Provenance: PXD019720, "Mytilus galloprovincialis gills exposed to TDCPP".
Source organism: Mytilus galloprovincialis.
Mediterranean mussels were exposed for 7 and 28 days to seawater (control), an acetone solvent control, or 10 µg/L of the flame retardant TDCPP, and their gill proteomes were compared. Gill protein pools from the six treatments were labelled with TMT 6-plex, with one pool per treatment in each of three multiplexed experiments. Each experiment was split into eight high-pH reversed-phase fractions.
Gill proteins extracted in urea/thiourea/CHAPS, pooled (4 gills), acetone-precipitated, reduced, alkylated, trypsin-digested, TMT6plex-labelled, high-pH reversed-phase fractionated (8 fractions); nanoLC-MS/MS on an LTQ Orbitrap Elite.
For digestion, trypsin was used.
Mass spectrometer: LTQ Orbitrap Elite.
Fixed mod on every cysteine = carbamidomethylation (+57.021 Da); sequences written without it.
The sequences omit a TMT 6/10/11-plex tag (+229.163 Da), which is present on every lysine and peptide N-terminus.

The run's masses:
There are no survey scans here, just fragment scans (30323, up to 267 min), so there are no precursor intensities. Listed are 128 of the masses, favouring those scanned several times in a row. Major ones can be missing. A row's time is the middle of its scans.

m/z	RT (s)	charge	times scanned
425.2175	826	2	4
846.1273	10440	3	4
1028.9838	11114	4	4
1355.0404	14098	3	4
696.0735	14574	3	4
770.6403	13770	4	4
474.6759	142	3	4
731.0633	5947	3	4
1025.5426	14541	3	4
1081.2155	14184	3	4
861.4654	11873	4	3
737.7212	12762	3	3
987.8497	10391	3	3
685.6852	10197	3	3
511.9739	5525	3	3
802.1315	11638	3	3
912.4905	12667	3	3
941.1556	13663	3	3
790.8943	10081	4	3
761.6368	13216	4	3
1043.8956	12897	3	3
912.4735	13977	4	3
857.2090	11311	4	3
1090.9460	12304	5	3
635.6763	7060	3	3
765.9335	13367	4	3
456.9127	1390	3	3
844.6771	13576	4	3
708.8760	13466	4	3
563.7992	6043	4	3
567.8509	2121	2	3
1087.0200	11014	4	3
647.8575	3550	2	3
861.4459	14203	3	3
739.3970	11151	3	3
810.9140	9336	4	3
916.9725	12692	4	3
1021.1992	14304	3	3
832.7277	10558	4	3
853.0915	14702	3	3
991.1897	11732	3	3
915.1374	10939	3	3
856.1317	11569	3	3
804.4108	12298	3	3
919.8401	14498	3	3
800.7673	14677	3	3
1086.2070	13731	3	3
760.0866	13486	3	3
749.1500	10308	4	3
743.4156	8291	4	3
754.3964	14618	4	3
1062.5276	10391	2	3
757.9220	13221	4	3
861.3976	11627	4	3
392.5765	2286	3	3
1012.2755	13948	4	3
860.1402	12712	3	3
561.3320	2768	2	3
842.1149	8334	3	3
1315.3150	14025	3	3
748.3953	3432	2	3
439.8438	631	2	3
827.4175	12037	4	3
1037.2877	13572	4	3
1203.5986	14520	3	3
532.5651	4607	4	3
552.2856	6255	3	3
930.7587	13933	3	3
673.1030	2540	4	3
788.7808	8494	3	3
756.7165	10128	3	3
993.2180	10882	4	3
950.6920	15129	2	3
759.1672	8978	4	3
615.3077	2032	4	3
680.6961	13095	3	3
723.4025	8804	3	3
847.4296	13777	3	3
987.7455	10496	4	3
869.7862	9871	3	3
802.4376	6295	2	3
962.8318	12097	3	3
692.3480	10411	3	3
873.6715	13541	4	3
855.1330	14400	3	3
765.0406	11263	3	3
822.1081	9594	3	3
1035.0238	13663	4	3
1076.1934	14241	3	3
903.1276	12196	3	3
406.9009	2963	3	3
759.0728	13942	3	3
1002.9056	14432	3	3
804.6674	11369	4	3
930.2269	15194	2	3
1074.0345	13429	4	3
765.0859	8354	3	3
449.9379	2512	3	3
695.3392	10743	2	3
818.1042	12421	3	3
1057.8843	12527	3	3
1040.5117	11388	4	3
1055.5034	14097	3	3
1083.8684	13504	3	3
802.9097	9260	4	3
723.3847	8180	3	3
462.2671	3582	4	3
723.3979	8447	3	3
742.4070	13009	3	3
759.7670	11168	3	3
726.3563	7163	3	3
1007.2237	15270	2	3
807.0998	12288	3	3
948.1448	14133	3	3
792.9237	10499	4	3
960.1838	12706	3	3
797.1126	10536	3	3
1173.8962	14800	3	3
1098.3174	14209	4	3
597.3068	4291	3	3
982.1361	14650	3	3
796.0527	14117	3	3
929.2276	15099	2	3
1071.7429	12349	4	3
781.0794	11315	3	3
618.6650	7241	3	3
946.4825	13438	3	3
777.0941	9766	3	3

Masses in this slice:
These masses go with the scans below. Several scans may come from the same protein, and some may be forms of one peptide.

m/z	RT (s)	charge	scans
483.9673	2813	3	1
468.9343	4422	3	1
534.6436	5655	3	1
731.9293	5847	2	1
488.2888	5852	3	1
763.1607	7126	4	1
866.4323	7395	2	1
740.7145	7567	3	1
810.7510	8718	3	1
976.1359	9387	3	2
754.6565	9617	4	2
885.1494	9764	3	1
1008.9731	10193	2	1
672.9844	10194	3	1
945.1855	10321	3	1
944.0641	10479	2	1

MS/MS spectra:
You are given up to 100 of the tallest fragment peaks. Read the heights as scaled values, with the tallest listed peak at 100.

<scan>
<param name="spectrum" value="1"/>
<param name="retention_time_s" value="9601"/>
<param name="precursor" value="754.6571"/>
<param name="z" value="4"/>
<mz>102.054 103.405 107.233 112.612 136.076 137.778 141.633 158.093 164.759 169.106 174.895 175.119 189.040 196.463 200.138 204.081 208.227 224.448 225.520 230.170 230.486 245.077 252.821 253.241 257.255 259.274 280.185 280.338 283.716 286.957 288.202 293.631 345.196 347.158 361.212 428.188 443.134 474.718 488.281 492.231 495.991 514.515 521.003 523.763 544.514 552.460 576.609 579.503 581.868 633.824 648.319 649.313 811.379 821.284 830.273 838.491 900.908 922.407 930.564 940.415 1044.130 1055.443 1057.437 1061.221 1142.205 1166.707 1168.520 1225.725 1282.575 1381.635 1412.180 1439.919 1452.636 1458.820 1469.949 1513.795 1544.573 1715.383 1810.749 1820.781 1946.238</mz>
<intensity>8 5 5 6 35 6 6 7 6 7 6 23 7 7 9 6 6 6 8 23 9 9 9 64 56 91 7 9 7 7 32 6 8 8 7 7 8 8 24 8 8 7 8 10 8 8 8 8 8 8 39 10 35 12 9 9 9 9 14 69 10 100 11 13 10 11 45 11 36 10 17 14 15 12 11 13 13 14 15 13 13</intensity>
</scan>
First choice: DLKDKFEAVNIDEYCAELR
Posterior probability: 0.99
Other contenders: n/a
Source protein: Tektin (MGAL_10B025588, A0A8B6GPN2)
Assignments: 175.119 -> y1, 288.202 -> y2, 488.281 -> y4, 811.379 -> y6, 940.415 -> y7, 1055.443 -> y8, 1168.520 -> y9, 1282.575 -> y10, 1381.635 -> y11, 345.196 -> b1, 930.564 -> b4, 158.093 -> y1-NH3, 922.407 -> y7-H2O, 102.054 -> immonium E, 136.076 -> immonium Y, 230.170 -> intact tag

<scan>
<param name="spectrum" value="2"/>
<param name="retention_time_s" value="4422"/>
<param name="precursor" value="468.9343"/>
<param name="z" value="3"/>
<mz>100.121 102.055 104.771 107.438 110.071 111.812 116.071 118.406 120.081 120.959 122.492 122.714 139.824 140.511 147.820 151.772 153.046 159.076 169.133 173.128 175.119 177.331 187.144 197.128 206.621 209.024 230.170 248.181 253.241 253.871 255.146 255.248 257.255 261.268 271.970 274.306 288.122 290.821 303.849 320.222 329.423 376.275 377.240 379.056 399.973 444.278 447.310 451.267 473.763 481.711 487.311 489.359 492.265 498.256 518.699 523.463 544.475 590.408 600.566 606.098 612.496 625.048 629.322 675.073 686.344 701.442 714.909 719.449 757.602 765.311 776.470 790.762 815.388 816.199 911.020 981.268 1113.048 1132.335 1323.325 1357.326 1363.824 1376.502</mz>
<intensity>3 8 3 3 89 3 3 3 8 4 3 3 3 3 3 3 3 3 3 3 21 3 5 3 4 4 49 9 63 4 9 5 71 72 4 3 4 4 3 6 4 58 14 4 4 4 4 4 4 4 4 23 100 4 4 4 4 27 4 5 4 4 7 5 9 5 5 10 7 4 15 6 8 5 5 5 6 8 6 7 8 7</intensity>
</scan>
First choice: FDHGETIK
Posterior probability: 0.99
Other contenders: n/a
Source protein: Solute carrier family 8 (Sodium/calcium exchanger) (MGAL_10B082457, A0A8B6D9R4)
Assignments: 376.275 -> y1, 489.359 -> y2, 590.408 -> y3, 719.449 -> y4, 776.470 -> y5, 377.240 -> b1, 492.265 -> b2, 629.322 -> b3, 686.344 -> b4, 815.388 -> b5, 701.442 -> y4-H2O, 102.055 -> immonium E, 110.071 -> immonium H, 120.081 -> immonium F, 230.170 -> intact tag

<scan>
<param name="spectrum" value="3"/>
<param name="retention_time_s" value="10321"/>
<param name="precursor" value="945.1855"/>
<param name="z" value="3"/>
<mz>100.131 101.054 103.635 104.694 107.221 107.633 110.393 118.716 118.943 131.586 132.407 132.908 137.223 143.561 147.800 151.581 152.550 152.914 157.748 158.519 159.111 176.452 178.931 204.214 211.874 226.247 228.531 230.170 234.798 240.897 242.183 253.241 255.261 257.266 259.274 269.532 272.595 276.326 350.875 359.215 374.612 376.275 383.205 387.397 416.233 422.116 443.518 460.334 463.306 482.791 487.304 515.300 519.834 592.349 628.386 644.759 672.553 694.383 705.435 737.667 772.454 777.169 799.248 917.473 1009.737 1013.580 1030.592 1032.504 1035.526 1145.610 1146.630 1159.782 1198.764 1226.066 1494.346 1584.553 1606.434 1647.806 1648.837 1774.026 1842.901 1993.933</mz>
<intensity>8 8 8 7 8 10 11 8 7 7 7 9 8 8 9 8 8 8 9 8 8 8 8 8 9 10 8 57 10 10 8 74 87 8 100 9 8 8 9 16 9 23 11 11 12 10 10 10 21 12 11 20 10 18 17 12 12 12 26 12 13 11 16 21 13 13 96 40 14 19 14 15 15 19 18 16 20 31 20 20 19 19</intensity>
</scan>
First choice: EGVLSSDDWKLDPVELESK
Posterior probability: 0.99
Other contenders: n/a
Source protein: Kynurenine---oxoglutarate transaminase / cysteine-S-conjugate beta-lyase / glutamine (MGAL_10B066677, A0A8B6CIR3)
Assignments: 376.275 -> y1, 463.306 -> y2, 592.349 -> y3, 705.435 -> y4, 1030.592 -> y7, 1145.610 -> y8, 359.215 -> b1, 416.233 -> b2, 515.300 -> b3, 628.386 -> b4, 917.473 -> b7, 1032.504 -> b8, 1013.580 -> y7-NH3, 487.304 -> a3, 772.454 -> internal DWKL, 230.170 -> intact tag

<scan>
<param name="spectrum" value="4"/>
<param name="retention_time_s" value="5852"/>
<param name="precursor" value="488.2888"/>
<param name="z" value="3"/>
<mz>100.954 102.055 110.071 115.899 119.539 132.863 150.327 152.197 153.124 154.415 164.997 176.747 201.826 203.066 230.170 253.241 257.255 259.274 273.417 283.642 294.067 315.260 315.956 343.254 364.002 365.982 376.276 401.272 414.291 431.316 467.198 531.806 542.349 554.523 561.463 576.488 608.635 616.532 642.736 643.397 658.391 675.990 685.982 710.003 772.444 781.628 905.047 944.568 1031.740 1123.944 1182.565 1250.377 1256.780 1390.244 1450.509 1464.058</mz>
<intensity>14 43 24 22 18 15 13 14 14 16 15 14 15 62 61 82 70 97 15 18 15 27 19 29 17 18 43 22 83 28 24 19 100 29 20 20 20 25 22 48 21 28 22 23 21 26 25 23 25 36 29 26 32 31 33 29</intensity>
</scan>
First choice: LAQTEDSLK
Posterior probability: 0.98
Other contenders: n/a
Source protein: Tektin (MGAL_10B025588, A0A8B6GPN2)
Assignments: 376.276 -> y1, 343.254 -> b1, 414.291 -> b2, 542.349 -> b3, 643.397 -> b4, 772.444 -> b5, 315.260 -> a1, 102.055 -> immonium E, 230.170 -> intact tag

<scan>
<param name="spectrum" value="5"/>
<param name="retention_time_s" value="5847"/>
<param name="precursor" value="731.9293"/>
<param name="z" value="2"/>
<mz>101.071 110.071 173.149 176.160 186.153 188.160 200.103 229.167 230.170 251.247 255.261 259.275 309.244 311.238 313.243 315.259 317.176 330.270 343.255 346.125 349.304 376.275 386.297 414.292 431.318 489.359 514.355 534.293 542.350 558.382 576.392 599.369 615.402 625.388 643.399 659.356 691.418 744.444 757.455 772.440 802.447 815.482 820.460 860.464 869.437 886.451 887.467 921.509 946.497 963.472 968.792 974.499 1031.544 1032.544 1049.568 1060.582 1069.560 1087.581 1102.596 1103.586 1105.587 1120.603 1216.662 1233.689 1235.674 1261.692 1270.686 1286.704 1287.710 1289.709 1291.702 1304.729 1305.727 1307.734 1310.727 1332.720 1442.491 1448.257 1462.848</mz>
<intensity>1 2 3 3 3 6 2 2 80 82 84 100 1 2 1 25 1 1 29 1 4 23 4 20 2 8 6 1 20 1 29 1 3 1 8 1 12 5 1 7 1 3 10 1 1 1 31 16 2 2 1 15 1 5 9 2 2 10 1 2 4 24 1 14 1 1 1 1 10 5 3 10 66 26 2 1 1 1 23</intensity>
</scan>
Same neutral mass as scan 4, in a different charge state and at about the same time. Shared peaks include that scan's b1, b2, b3, b4, b5 and y1.
First choice: LAQTEDSLK
Posterior probability: 0.99
Other contenders: n/a
Source protein: Tektin (MGAL_10B025588, A0A8B6GPN2)
Assignments: 376.275 -> y1, 489.359 -> y2, 576.392 -> y3, 691.418 -> y4, 820.460 -> y5, 921.509 -> y6, 1049.568 -> y7, 1120.603 -> y8, 343.255 -> b1, 414.292 -> b2, 542.350 -> b3, 643.399 -> b4, 772.440 -> b5, 887.467 -> b6, 974.499 -> b7, 1087.581 -> b8, 558.382 -> y3-H2O, 802.447 -> y5-H2O, 1032.544 -> y7-NH3, 1102.596 -> y8-H2O, 1103.586 -> y8-NH3, 625.388 -> b4-H2O, 315.259 -> a1, 386.297 -> a2, 514.355 -> a3, 615.402 -> a4, 744.444 -> a5, 1462.848 -> prec, 346.125 -> internal TED, 101.071 -> immonium Q, 230.170 -> intact tag

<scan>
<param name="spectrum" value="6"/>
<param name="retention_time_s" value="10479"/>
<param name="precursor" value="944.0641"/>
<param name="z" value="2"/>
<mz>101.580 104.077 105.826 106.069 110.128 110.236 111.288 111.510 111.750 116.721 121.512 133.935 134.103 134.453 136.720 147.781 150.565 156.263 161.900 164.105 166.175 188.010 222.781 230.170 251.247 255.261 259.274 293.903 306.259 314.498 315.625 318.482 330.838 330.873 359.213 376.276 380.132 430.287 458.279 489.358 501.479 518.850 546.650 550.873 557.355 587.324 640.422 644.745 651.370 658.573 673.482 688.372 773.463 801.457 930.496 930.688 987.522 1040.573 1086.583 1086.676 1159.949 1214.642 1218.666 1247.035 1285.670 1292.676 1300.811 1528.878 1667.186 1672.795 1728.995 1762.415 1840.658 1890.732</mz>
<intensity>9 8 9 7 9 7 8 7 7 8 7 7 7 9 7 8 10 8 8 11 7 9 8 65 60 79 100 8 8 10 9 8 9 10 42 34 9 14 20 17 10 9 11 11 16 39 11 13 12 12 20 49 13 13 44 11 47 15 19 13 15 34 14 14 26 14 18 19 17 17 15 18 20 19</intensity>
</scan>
First choice: EVETIEGVQALLK
Posterior probability: 0.99
Other contenders: n/a
Source protein: Tektin (MGAL_10B025588, A0A8B6GPN2)
Assignments: 376.276 -> y1, 489.358 -> y2, 673.482 -> y4, 1086.676 -> y8, 1300.811 -> y10, 359.213 -> b1, 458.279 -> b2, 587.324 -> b3, 688.372 -> b4, 801.457 -> b5, 930.496 -> b6, 987.522 -> b7, 1086.583 -> b8, 1214.642 -> b9, 1285.670 -> b10, 430.287 -> a2, 773.463 -> a5, 230.170 -> intact tag

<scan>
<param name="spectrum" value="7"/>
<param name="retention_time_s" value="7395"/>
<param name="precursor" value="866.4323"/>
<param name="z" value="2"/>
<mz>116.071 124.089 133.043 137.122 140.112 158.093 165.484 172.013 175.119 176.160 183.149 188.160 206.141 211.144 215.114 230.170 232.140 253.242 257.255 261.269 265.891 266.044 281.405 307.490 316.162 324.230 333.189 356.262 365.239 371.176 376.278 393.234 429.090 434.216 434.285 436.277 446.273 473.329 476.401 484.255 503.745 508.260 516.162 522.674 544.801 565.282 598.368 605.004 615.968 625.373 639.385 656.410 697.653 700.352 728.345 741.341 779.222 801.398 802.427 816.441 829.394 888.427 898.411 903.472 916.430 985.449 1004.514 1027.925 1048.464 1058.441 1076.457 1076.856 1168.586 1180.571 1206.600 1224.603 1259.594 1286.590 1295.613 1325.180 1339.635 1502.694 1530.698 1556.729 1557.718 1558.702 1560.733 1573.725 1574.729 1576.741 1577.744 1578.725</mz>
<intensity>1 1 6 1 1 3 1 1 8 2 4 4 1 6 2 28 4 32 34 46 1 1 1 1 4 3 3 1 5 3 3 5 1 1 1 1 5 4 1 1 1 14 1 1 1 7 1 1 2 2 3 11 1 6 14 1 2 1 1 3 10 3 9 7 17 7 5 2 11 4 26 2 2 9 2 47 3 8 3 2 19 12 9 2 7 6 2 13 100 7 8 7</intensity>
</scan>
First choice: YDGYTSCPLITGR
Posterior probability: 0.99
Other contenders: n/a
Source protein: Sulfide:quinone oxidoreductase, mitochondrial (MGAL_10B058865, A0A8B6HA03)
Assignments: 175.119 -> y1, 232.140 -> y2, 333.189 -> y3, 446.273 -> y4, 656.410 -> y6, 816.441 -> y7, 903.472 -> y8, 1004.514 -> y9, 1224.603 -> y11, 1339.635 -> y12, 393.234 -> b1, 508.260 -> b2, 565.282 -> b3, 728.345 -> b4, 829.394 -> b5, 916.430 -> b6, 1076.457 -> b7, 1286.590 -> b9, 158.093 -> y1-NH3, 215.114 -> y2-NH3, 316.162 -> y3-NH3, 639.385 -> y6-NH3, 1206.600 -> y11-H2O, 898.411 -> b6-H2O, 1058.441 -> b7-H2O, 365.239 -> a1, 700.352 -> a4, 801.398 -> a5, 888.427 -> a6, 1048.464 -> a7, 324.230 -> internal PLI, 371.176 -> internal CPL, 484.255 -> internal CPLI, 133.043 -> immonium C(cam), 230.170 -> intact tag

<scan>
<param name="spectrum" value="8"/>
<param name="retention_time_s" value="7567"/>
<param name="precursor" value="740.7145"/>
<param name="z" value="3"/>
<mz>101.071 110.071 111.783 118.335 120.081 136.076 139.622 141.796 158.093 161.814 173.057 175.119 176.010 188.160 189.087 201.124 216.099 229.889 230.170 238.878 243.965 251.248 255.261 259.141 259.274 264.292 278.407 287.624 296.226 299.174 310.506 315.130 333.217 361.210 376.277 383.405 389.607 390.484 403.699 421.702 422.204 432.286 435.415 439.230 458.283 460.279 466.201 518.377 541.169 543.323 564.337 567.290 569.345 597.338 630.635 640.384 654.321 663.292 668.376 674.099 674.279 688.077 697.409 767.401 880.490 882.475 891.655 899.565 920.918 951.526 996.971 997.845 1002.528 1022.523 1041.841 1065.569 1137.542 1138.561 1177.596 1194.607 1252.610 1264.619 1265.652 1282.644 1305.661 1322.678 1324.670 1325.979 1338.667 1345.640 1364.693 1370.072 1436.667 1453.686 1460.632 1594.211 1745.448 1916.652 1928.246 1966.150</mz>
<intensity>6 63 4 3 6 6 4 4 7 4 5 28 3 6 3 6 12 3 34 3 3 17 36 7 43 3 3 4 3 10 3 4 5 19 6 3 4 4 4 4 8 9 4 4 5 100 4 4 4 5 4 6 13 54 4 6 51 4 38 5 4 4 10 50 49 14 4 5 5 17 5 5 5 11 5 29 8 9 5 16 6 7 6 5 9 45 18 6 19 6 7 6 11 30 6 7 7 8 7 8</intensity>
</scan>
First choice: MVHAVDGSENALLSQYTR
Posterior probability: 0.99
Other contenders: n/a
Source protein: Kynurenine---oxoglutarate transaminase / cysteine-S-conjugate beta-lyase / glutamine (MGAL_10B066677, A0A8B6CIR3)
Assignments: 175.119 -> y1, 439.230 -> y3, 567.290 -> y4, 654.321 -> y5, 767.401 -> y6, 880.490 -> y7, 951.526 -> y8, 1065.569 -> y9, 1194.607 -> y10, 1338.667 -> y12, 1453.686 -> y13, 361.210 -> b1, 460.279 -> b2, 597.338 -> b3, 299.174 -> b3++, 668.376 -> b4, 882.475 -> b6, 158.093 -> y1-NH3, 259.141 -> y2-NH3, 422.204 -> y3-NH3, 1177.596 -> y10-NH3, 1264.619 -> y11-NH3, 1436.667 -> y13-NH3, 333.217 -> a1, 432.286 -> a2, 569.345 -> a3, 640.384 -> a4, 173.057 -> internal DG, 201.124 -> internal LS, 216.099 -> internal SQ, 315.130 -> internal ENA, 101.071 -> immonium Q, 110.071 -> immonium H, 136.076 -> immonium Y, 230.170 -> intact tag

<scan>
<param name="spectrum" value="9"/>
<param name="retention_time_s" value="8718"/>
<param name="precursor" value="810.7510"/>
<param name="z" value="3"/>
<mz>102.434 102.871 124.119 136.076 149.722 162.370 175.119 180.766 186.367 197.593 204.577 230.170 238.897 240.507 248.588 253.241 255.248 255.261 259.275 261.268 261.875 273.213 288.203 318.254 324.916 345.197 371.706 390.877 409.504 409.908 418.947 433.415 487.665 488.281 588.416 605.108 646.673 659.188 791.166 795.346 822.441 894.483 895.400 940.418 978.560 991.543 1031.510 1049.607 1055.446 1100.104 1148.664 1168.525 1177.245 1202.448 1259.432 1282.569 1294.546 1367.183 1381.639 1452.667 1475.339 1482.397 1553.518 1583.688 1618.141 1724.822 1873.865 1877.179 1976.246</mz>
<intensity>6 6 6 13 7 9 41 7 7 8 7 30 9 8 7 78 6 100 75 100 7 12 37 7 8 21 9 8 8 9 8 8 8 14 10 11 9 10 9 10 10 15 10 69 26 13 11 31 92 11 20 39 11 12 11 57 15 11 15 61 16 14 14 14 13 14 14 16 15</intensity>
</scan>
Compared with scan 1, the neutral mass is about 585.37 Da lighter. The peaks in common include that scan's y1, y2, y4, y7, y8, y9, y10 and y11.
First choice: DKFEAVNIDEYCAELR
Posterior probability: 0.99
Other contenders: n/a
Source protein: Tektin (MGAL_10B025588, A0A8B6GPN2)
Assignments: 175.119 -> y1, 288.203 -> y2, 488.281 -> y4, 940.418 -> y7, 1055.446 -> y8, 1168.525 -> y9, 1282.569 -> y10, 1381.639 -> y11, 1452.667 -> y12, 345.197 -> b1, 978.560 -> b4, 1049.607 -> b5, 1148.664 -> b6, 136.076 -> immonium Y, 230.170 -> intact tag

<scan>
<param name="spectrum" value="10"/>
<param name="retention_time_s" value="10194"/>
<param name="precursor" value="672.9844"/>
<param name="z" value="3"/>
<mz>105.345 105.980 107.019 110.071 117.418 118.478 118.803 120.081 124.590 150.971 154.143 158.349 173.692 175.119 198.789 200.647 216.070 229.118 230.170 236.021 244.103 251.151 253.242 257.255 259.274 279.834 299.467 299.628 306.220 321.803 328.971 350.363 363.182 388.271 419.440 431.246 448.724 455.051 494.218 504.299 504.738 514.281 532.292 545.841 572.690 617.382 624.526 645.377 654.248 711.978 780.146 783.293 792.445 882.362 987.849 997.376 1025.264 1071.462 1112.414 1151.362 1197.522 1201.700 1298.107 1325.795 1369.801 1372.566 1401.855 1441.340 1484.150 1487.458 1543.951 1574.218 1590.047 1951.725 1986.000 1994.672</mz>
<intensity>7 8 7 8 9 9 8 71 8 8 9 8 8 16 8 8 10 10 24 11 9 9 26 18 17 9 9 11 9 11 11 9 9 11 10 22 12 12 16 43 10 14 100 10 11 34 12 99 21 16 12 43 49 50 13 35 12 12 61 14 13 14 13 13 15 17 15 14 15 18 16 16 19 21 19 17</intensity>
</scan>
First choice: SNTLFIDDVECMGMR
Posterior probability: 0.99
Other contenders: n/a
Source protein: Tektin (MGAL_10B025588, A0A8B6GPN2)
Assignments: 175.119 -> y1, 363.182 -> y3, 494.218 -> y4, 654.248 -> y5, 783.293 -> y6, 882.362 -> y7, 1112.414 -> y9, 1372.566 -> y11, 431.246 -> b2, 532.292 -> b3, 645.377 -> b4, 792.445 -> b5, 514.281 -> b3-H2O, 504.299 -> a3, 617.382 -> a4, 229.118 -> internal ID, 120.081 -> immonium F, 230.170 -> intact tag

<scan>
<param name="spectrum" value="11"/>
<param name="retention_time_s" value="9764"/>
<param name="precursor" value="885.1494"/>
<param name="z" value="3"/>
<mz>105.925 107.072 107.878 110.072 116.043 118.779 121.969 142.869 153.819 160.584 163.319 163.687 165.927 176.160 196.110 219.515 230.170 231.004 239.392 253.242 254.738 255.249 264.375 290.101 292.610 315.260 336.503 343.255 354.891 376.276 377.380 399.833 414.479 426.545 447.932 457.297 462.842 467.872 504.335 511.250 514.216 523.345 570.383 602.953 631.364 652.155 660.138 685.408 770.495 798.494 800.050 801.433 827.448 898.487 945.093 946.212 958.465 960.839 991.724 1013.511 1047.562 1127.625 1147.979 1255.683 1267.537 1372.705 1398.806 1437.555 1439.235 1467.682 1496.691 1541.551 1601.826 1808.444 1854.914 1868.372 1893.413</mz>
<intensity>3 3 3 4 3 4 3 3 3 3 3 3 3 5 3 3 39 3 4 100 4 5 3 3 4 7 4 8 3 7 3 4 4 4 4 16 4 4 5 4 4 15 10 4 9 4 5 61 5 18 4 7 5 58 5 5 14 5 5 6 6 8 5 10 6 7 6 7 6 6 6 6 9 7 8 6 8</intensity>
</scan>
First choice: LNIDIPDDGTKDPYDFK
Posterior probability: 0.99
Other contenders: n/a
Source protein: Kynurenine---oxoglutarate transaminase / cysteine-S-conjugate beta-lyase / glutamine (MGAL_10B066677, A0A8B6CIR3)
Assignments: 376.276 -> y1, 523.345 -> y2, 801.433 -> y4, 898.487 -> y5, 1013.511 -> y6, 343.255 -> b1, 457.297 -> b2, 570.383 -> b3, 685.408 -> b4, 798.494 -> b5, 315.260 -> a1, 770.495 -> a5, 631.364 -> internal DGTK, 230.170 -> intact tag

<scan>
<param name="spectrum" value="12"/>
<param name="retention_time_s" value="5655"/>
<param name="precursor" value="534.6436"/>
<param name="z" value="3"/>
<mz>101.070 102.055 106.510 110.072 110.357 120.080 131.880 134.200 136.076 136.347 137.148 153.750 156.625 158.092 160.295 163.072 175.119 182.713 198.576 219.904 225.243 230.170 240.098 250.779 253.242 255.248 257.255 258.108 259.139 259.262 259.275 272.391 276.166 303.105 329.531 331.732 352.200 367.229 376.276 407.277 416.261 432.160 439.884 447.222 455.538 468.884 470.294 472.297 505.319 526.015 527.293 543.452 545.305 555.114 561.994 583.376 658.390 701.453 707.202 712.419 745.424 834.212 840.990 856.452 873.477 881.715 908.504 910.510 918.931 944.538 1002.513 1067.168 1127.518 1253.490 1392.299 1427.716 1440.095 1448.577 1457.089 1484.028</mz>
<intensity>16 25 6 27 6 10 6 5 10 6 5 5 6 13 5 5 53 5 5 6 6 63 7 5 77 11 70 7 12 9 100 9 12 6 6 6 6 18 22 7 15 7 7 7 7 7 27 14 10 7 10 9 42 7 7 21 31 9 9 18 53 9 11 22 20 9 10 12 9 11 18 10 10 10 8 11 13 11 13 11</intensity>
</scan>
First choice: RTLEQSIEQIR
Posterior probability: 0.99
Other contenders: n/a
Source protein: Tektin (MGAL_10B025588, A0A8B6GPN2)
Assignments: 175.119 -> y1, 416.261 -> y3, 545.305 -> y4, 658.390 -> y5, 745.424 -> y6, 873.477 -> y7, 944.538 -> b6, 158.092 -> y1-NH3, 527.293 -> y4-H2O, 856.452 -> y7-NH3, 470.294 -> b2-NH3, 583.376 -> b3-NH3, 712.419 -> b4-NH3, 101.070 -> immonium Q, 102.055 -> immonium E, 230.170 -> intact tag

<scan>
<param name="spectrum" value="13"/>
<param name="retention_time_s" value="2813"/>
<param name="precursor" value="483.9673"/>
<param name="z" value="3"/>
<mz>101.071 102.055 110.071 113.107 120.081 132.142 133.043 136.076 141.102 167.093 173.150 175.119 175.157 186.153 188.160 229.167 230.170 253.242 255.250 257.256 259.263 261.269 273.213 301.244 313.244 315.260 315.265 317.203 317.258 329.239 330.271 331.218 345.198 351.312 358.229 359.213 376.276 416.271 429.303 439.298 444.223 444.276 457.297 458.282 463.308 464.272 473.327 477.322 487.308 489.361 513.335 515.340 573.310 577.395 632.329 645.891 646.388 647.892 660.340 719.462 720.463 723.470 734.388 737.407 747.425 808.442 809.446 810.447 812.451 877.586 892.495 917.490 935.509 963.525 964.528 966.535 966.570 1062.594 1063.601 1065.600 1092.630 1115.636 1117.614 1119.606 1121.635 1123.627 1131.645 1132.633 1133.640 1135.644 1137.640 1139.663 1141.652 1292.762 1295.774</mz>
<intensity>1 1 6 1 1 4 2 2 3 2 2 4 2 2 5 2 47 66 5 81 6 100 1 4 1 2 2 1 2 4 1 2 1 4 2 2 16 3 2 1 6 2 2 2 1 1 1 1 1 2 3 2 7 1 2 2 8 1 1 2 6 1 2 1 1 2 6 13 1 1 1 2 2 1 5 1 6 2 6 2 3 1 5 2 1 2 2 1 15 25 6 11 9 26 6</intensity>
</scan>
First choice: VEDSGKK
Posterior probability: 0.90
Other contenders: n/a
Source protein: Sulfide:quinone oxidoreductase, mitochondrial (MGAL_10B058865, A0A8B6HA03)
Assignments: 376.276 -> y1, 877.586 -> y4, 439.298 -> y4++, 329.239 -> b1, 458.282 -> b2, 573.310 -> b3, 660.340 -> b4, 301.244 -> a1, 102.055 -> immonium E, 230.170 -> intact tag

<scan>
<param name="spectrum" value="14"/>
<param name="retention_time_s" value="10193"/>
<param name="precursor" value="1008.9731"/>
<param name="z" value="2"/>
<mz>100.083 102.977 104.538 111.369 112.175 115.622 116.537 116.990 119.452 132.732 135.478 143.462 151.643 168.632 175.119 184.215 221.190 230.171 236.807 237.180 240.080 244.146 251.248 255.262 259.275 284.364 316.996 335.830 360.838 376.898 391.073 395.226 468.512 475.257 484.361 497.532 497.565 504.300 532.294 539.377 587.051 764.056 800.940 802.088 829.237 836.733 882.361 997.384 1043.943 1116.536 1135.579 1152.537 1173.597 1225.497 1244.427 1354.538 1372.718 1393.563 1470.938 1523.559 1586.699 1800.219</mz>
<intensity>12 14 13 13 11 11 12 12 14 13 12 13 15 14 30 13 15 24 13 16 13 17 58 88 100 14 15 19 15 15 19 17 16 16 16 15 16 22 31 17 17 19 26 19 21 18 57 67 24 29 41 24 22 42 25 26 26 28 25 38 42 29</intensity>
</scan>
Same neutral mass as scan 10, at another charge and at about the same time. Shared peaks include that scan's b3, y1 and y7.
First choice: SNTLFIDDVECMGMR
Posterior probability: 0.90
Other contenders: n/a
Source protein: Tektin (MGAL_10B025588, A0A8B6GPN2)
Assignments: 175.119 -> y1, 882.361 -> y7, 997.384 -> y8, 1225.497 -> y10, 1586.699 -> y13, 532.294 -> b3, 1135.579 -> b8, 504.300 -> a3, 230.171 -> intact tag

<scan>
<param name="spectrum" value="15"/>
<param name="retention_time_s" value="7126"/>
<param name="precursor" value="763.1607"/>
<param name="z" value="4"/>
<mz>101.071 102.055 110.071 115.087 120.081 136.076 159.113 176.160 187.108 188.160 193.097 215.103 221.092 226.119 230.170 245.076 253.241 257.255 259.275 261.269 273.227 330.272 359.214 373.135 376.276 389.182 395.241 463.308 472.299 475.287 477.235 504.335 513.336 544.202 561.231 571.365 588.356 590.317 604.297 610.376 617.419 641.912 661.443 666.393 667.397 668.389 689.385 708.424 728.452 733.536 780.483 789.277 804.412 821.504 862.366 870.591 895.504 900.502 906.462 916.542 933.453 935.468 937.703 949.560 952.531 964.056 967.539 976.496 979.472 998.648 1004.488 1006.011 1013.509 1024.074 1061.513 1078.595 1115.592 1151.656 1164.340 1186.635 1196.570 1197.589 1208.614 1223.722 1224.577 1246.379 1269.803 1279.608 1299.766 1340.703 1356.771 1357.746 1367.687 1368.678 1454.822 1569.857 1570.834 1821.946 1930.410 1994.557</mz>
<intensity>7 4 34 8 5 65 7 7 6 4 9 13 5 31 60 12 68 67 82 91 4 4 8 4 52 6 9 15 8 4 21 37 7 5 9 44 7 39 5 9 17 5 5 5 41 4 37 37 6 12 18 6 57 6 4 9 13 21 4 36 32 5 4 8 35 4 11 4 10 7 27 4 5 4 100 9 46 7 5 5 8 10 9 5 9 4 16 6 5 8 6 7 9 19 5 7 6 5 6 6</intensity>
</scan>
First choice: SCLVDEAGYVDVDQGTLQHKK
Posterior probability: 0.99
Other contenders: n/a
Source protein: Sulfide:quinone oxidoreductase, mitochondrial (MGAL_10B058865, A0A8B6HA03)
Assignments: 376.276 -> y1, 733.536 -> y2, 870.591 -> y3, 998.648 -> y4, 1269.803 -> y7, 477.235 -> b2, 590.317 -> b3, 689.385 -> b4, 804.412 -> b5, 933.453 -> b6, 1004.488 -> b7, 1061.513 -> b8, 1224.577 -> b9, 976.496 -> a7, 373.135 -> internal DEAG, 101.071 -> immonium Q, 102.055 -> immonium E, 110.071 -> immonium H, 136.076 -> immonium Y, 230.170 -> intact tag

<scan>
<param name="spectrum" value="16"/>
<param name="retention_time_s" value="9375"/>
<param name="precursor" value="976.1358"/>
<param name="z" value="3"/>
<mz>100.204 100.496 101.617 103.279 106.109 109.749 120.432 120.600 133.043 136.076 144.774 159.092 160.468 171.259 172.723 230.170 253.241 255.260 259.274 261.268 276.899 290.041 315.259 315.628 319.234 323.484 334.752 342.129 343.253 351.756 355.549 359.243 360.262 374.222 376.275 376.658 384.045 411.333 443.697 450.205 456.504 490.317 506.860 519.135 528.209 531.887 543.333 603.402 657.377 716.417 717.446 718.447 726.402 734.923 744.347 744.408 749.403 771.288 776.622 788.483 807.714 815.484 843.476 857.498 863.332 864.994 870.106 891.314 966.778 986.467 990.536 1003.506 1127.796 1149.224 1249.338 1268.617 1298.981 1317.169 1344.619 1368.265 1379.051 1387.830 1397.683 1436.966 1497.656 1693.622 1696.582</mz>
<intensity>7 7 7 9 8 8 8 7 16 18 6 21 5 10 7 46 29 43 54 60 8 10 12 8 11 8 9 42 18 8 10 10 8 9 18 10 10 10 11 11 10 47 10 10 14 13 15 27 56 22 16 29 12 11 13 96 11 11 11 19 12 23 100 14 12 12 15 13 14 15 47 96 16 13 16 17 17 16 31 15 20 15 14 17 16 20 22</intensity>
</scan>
First choice: IEANSVCPEDWQDYSDANINK
Posterior probability: 0.99
Other contenders: n/a
Source protein: Tektin (MGAL_10B025588, A0A8B6GPN2)
Assignments: 376.275 -> y1, 490.317 -> y2, 603.402 -> y3, 717.446 -> y4, 788.483 -> y5, 990.536 -> y7, 343.253 -> b1, 543.333 -> b3, 657.377 -> b4, 744.408 -> b5, 843.476 -> b6, 1003.506 -> b7, 1344.619 -> b10, 726.402 -> b5-H2O, 315.259 -> a1, 716.417 -> a5, 815.484 -> a6, 342.129 -> internal PED, 528.209 -> internal PEDW, 771.288 -> internal PEDWQD, 133.043 -> immonium C(cam), 136.076 -> immonium Y, 159.092 -> immonium W, 230.170 -> intact tag

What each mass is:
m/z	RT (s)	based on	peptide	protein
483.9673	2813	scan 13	VEDSGKK	Sulfide:quinone oxidoreductase, mitochondrial (A0A8B6HA03)
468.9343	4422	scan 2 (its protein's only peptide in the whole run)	FDHGETIK	Solute carrier family 8 (Sodium/calcium exchanger) (A0A8B6D9R4) (rests on one peptide)
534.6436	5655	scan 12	RTLEQSIEQIR	Tektin (A0A8B6GPN2)
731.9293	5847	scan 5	LAQTEDSLK	Tektin (A0A8B6GPN2)
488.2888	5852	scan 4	LAQTEDSLK	Tektin (A0A8B6GPN2)
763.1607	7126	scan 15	SCLVDEAGYVDVDQGTLQHKK	Sulfide:quinone oxidoreductase, mitochondrial (A0A8B6HA03)
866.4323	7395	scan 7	YDGYTSCPLITGR	Sulfide:quinone oxidoreductase, mitochondrial (A0A8B6HA03)
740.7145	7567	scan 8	MVHAVDGSENALLSQYTR	Kynurenine---oxoglutarate transaminase / cysteine-S-conjugate beta-lyase / glutamine (A0A8B6CIR3)
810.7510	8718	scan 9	DKFEAVNIDEYCAELR	Tektin (A0A8B6GPN2)
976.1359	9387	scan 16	IEANSVCPEDWQDYSDANINK	Tektin (A0A8B6GPN2)
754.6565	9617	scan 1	DLKDKFEAVNIDEYCAELR	Tektin (A0A8B6GPN2)
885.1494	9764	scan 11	LNIDIPDDGTKDPYDFK	Kynurenine---oxoglutarate transaminase / cysteine-S-conjugate beta-lyase / glutamine (A0A8B6CIR3)
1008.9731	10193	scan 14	SNTLFIDDVECMGMR	Tektin (A0A8B6GPN2)
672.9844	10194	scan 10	SNTLFIDDVECMGMR	Tektin (A0A8B6GPN2)
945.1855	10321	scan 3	EGVLSSDDWKLDPVELESK	Kynurenine---oxoglutarate transaminase / cysteine-S-conjugate beta-lyase / glutamine (A0A8B6CIR3)
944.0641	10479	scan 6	EVETIEGVQALLK	Tektin (A0A8B6GPN2)

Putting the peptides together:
- Scans 1, 4, 5, 6, 9, 10, 12, 14 and 16: 7 peptides of Tektin (MGAL_10B025588, A0A8B6GPN2). These scans cover residues 139-162, 174-192, 207-227, 355-363 and 380-394 of its 402 residues.
- Scans 3, 8 and 11: 3 peptides of Kynurenine---oxoglutarate transaminase / cysteine-S-conjugate beta-lyase / glutamine (MGAL_10B066677, A0A8B6CIR3). These scans cover residues 126-143, 228-246 and 424-440 of its 496 residues.
- Scans 7, 13 and 15: 3 peptides of Sulfide:quinone oxidoreductase, mitochondrial (MGAL_10B058865, A0A8B6HA03). These scans cover residues 82-88, 294-314 and 360-372 of its 446 residues.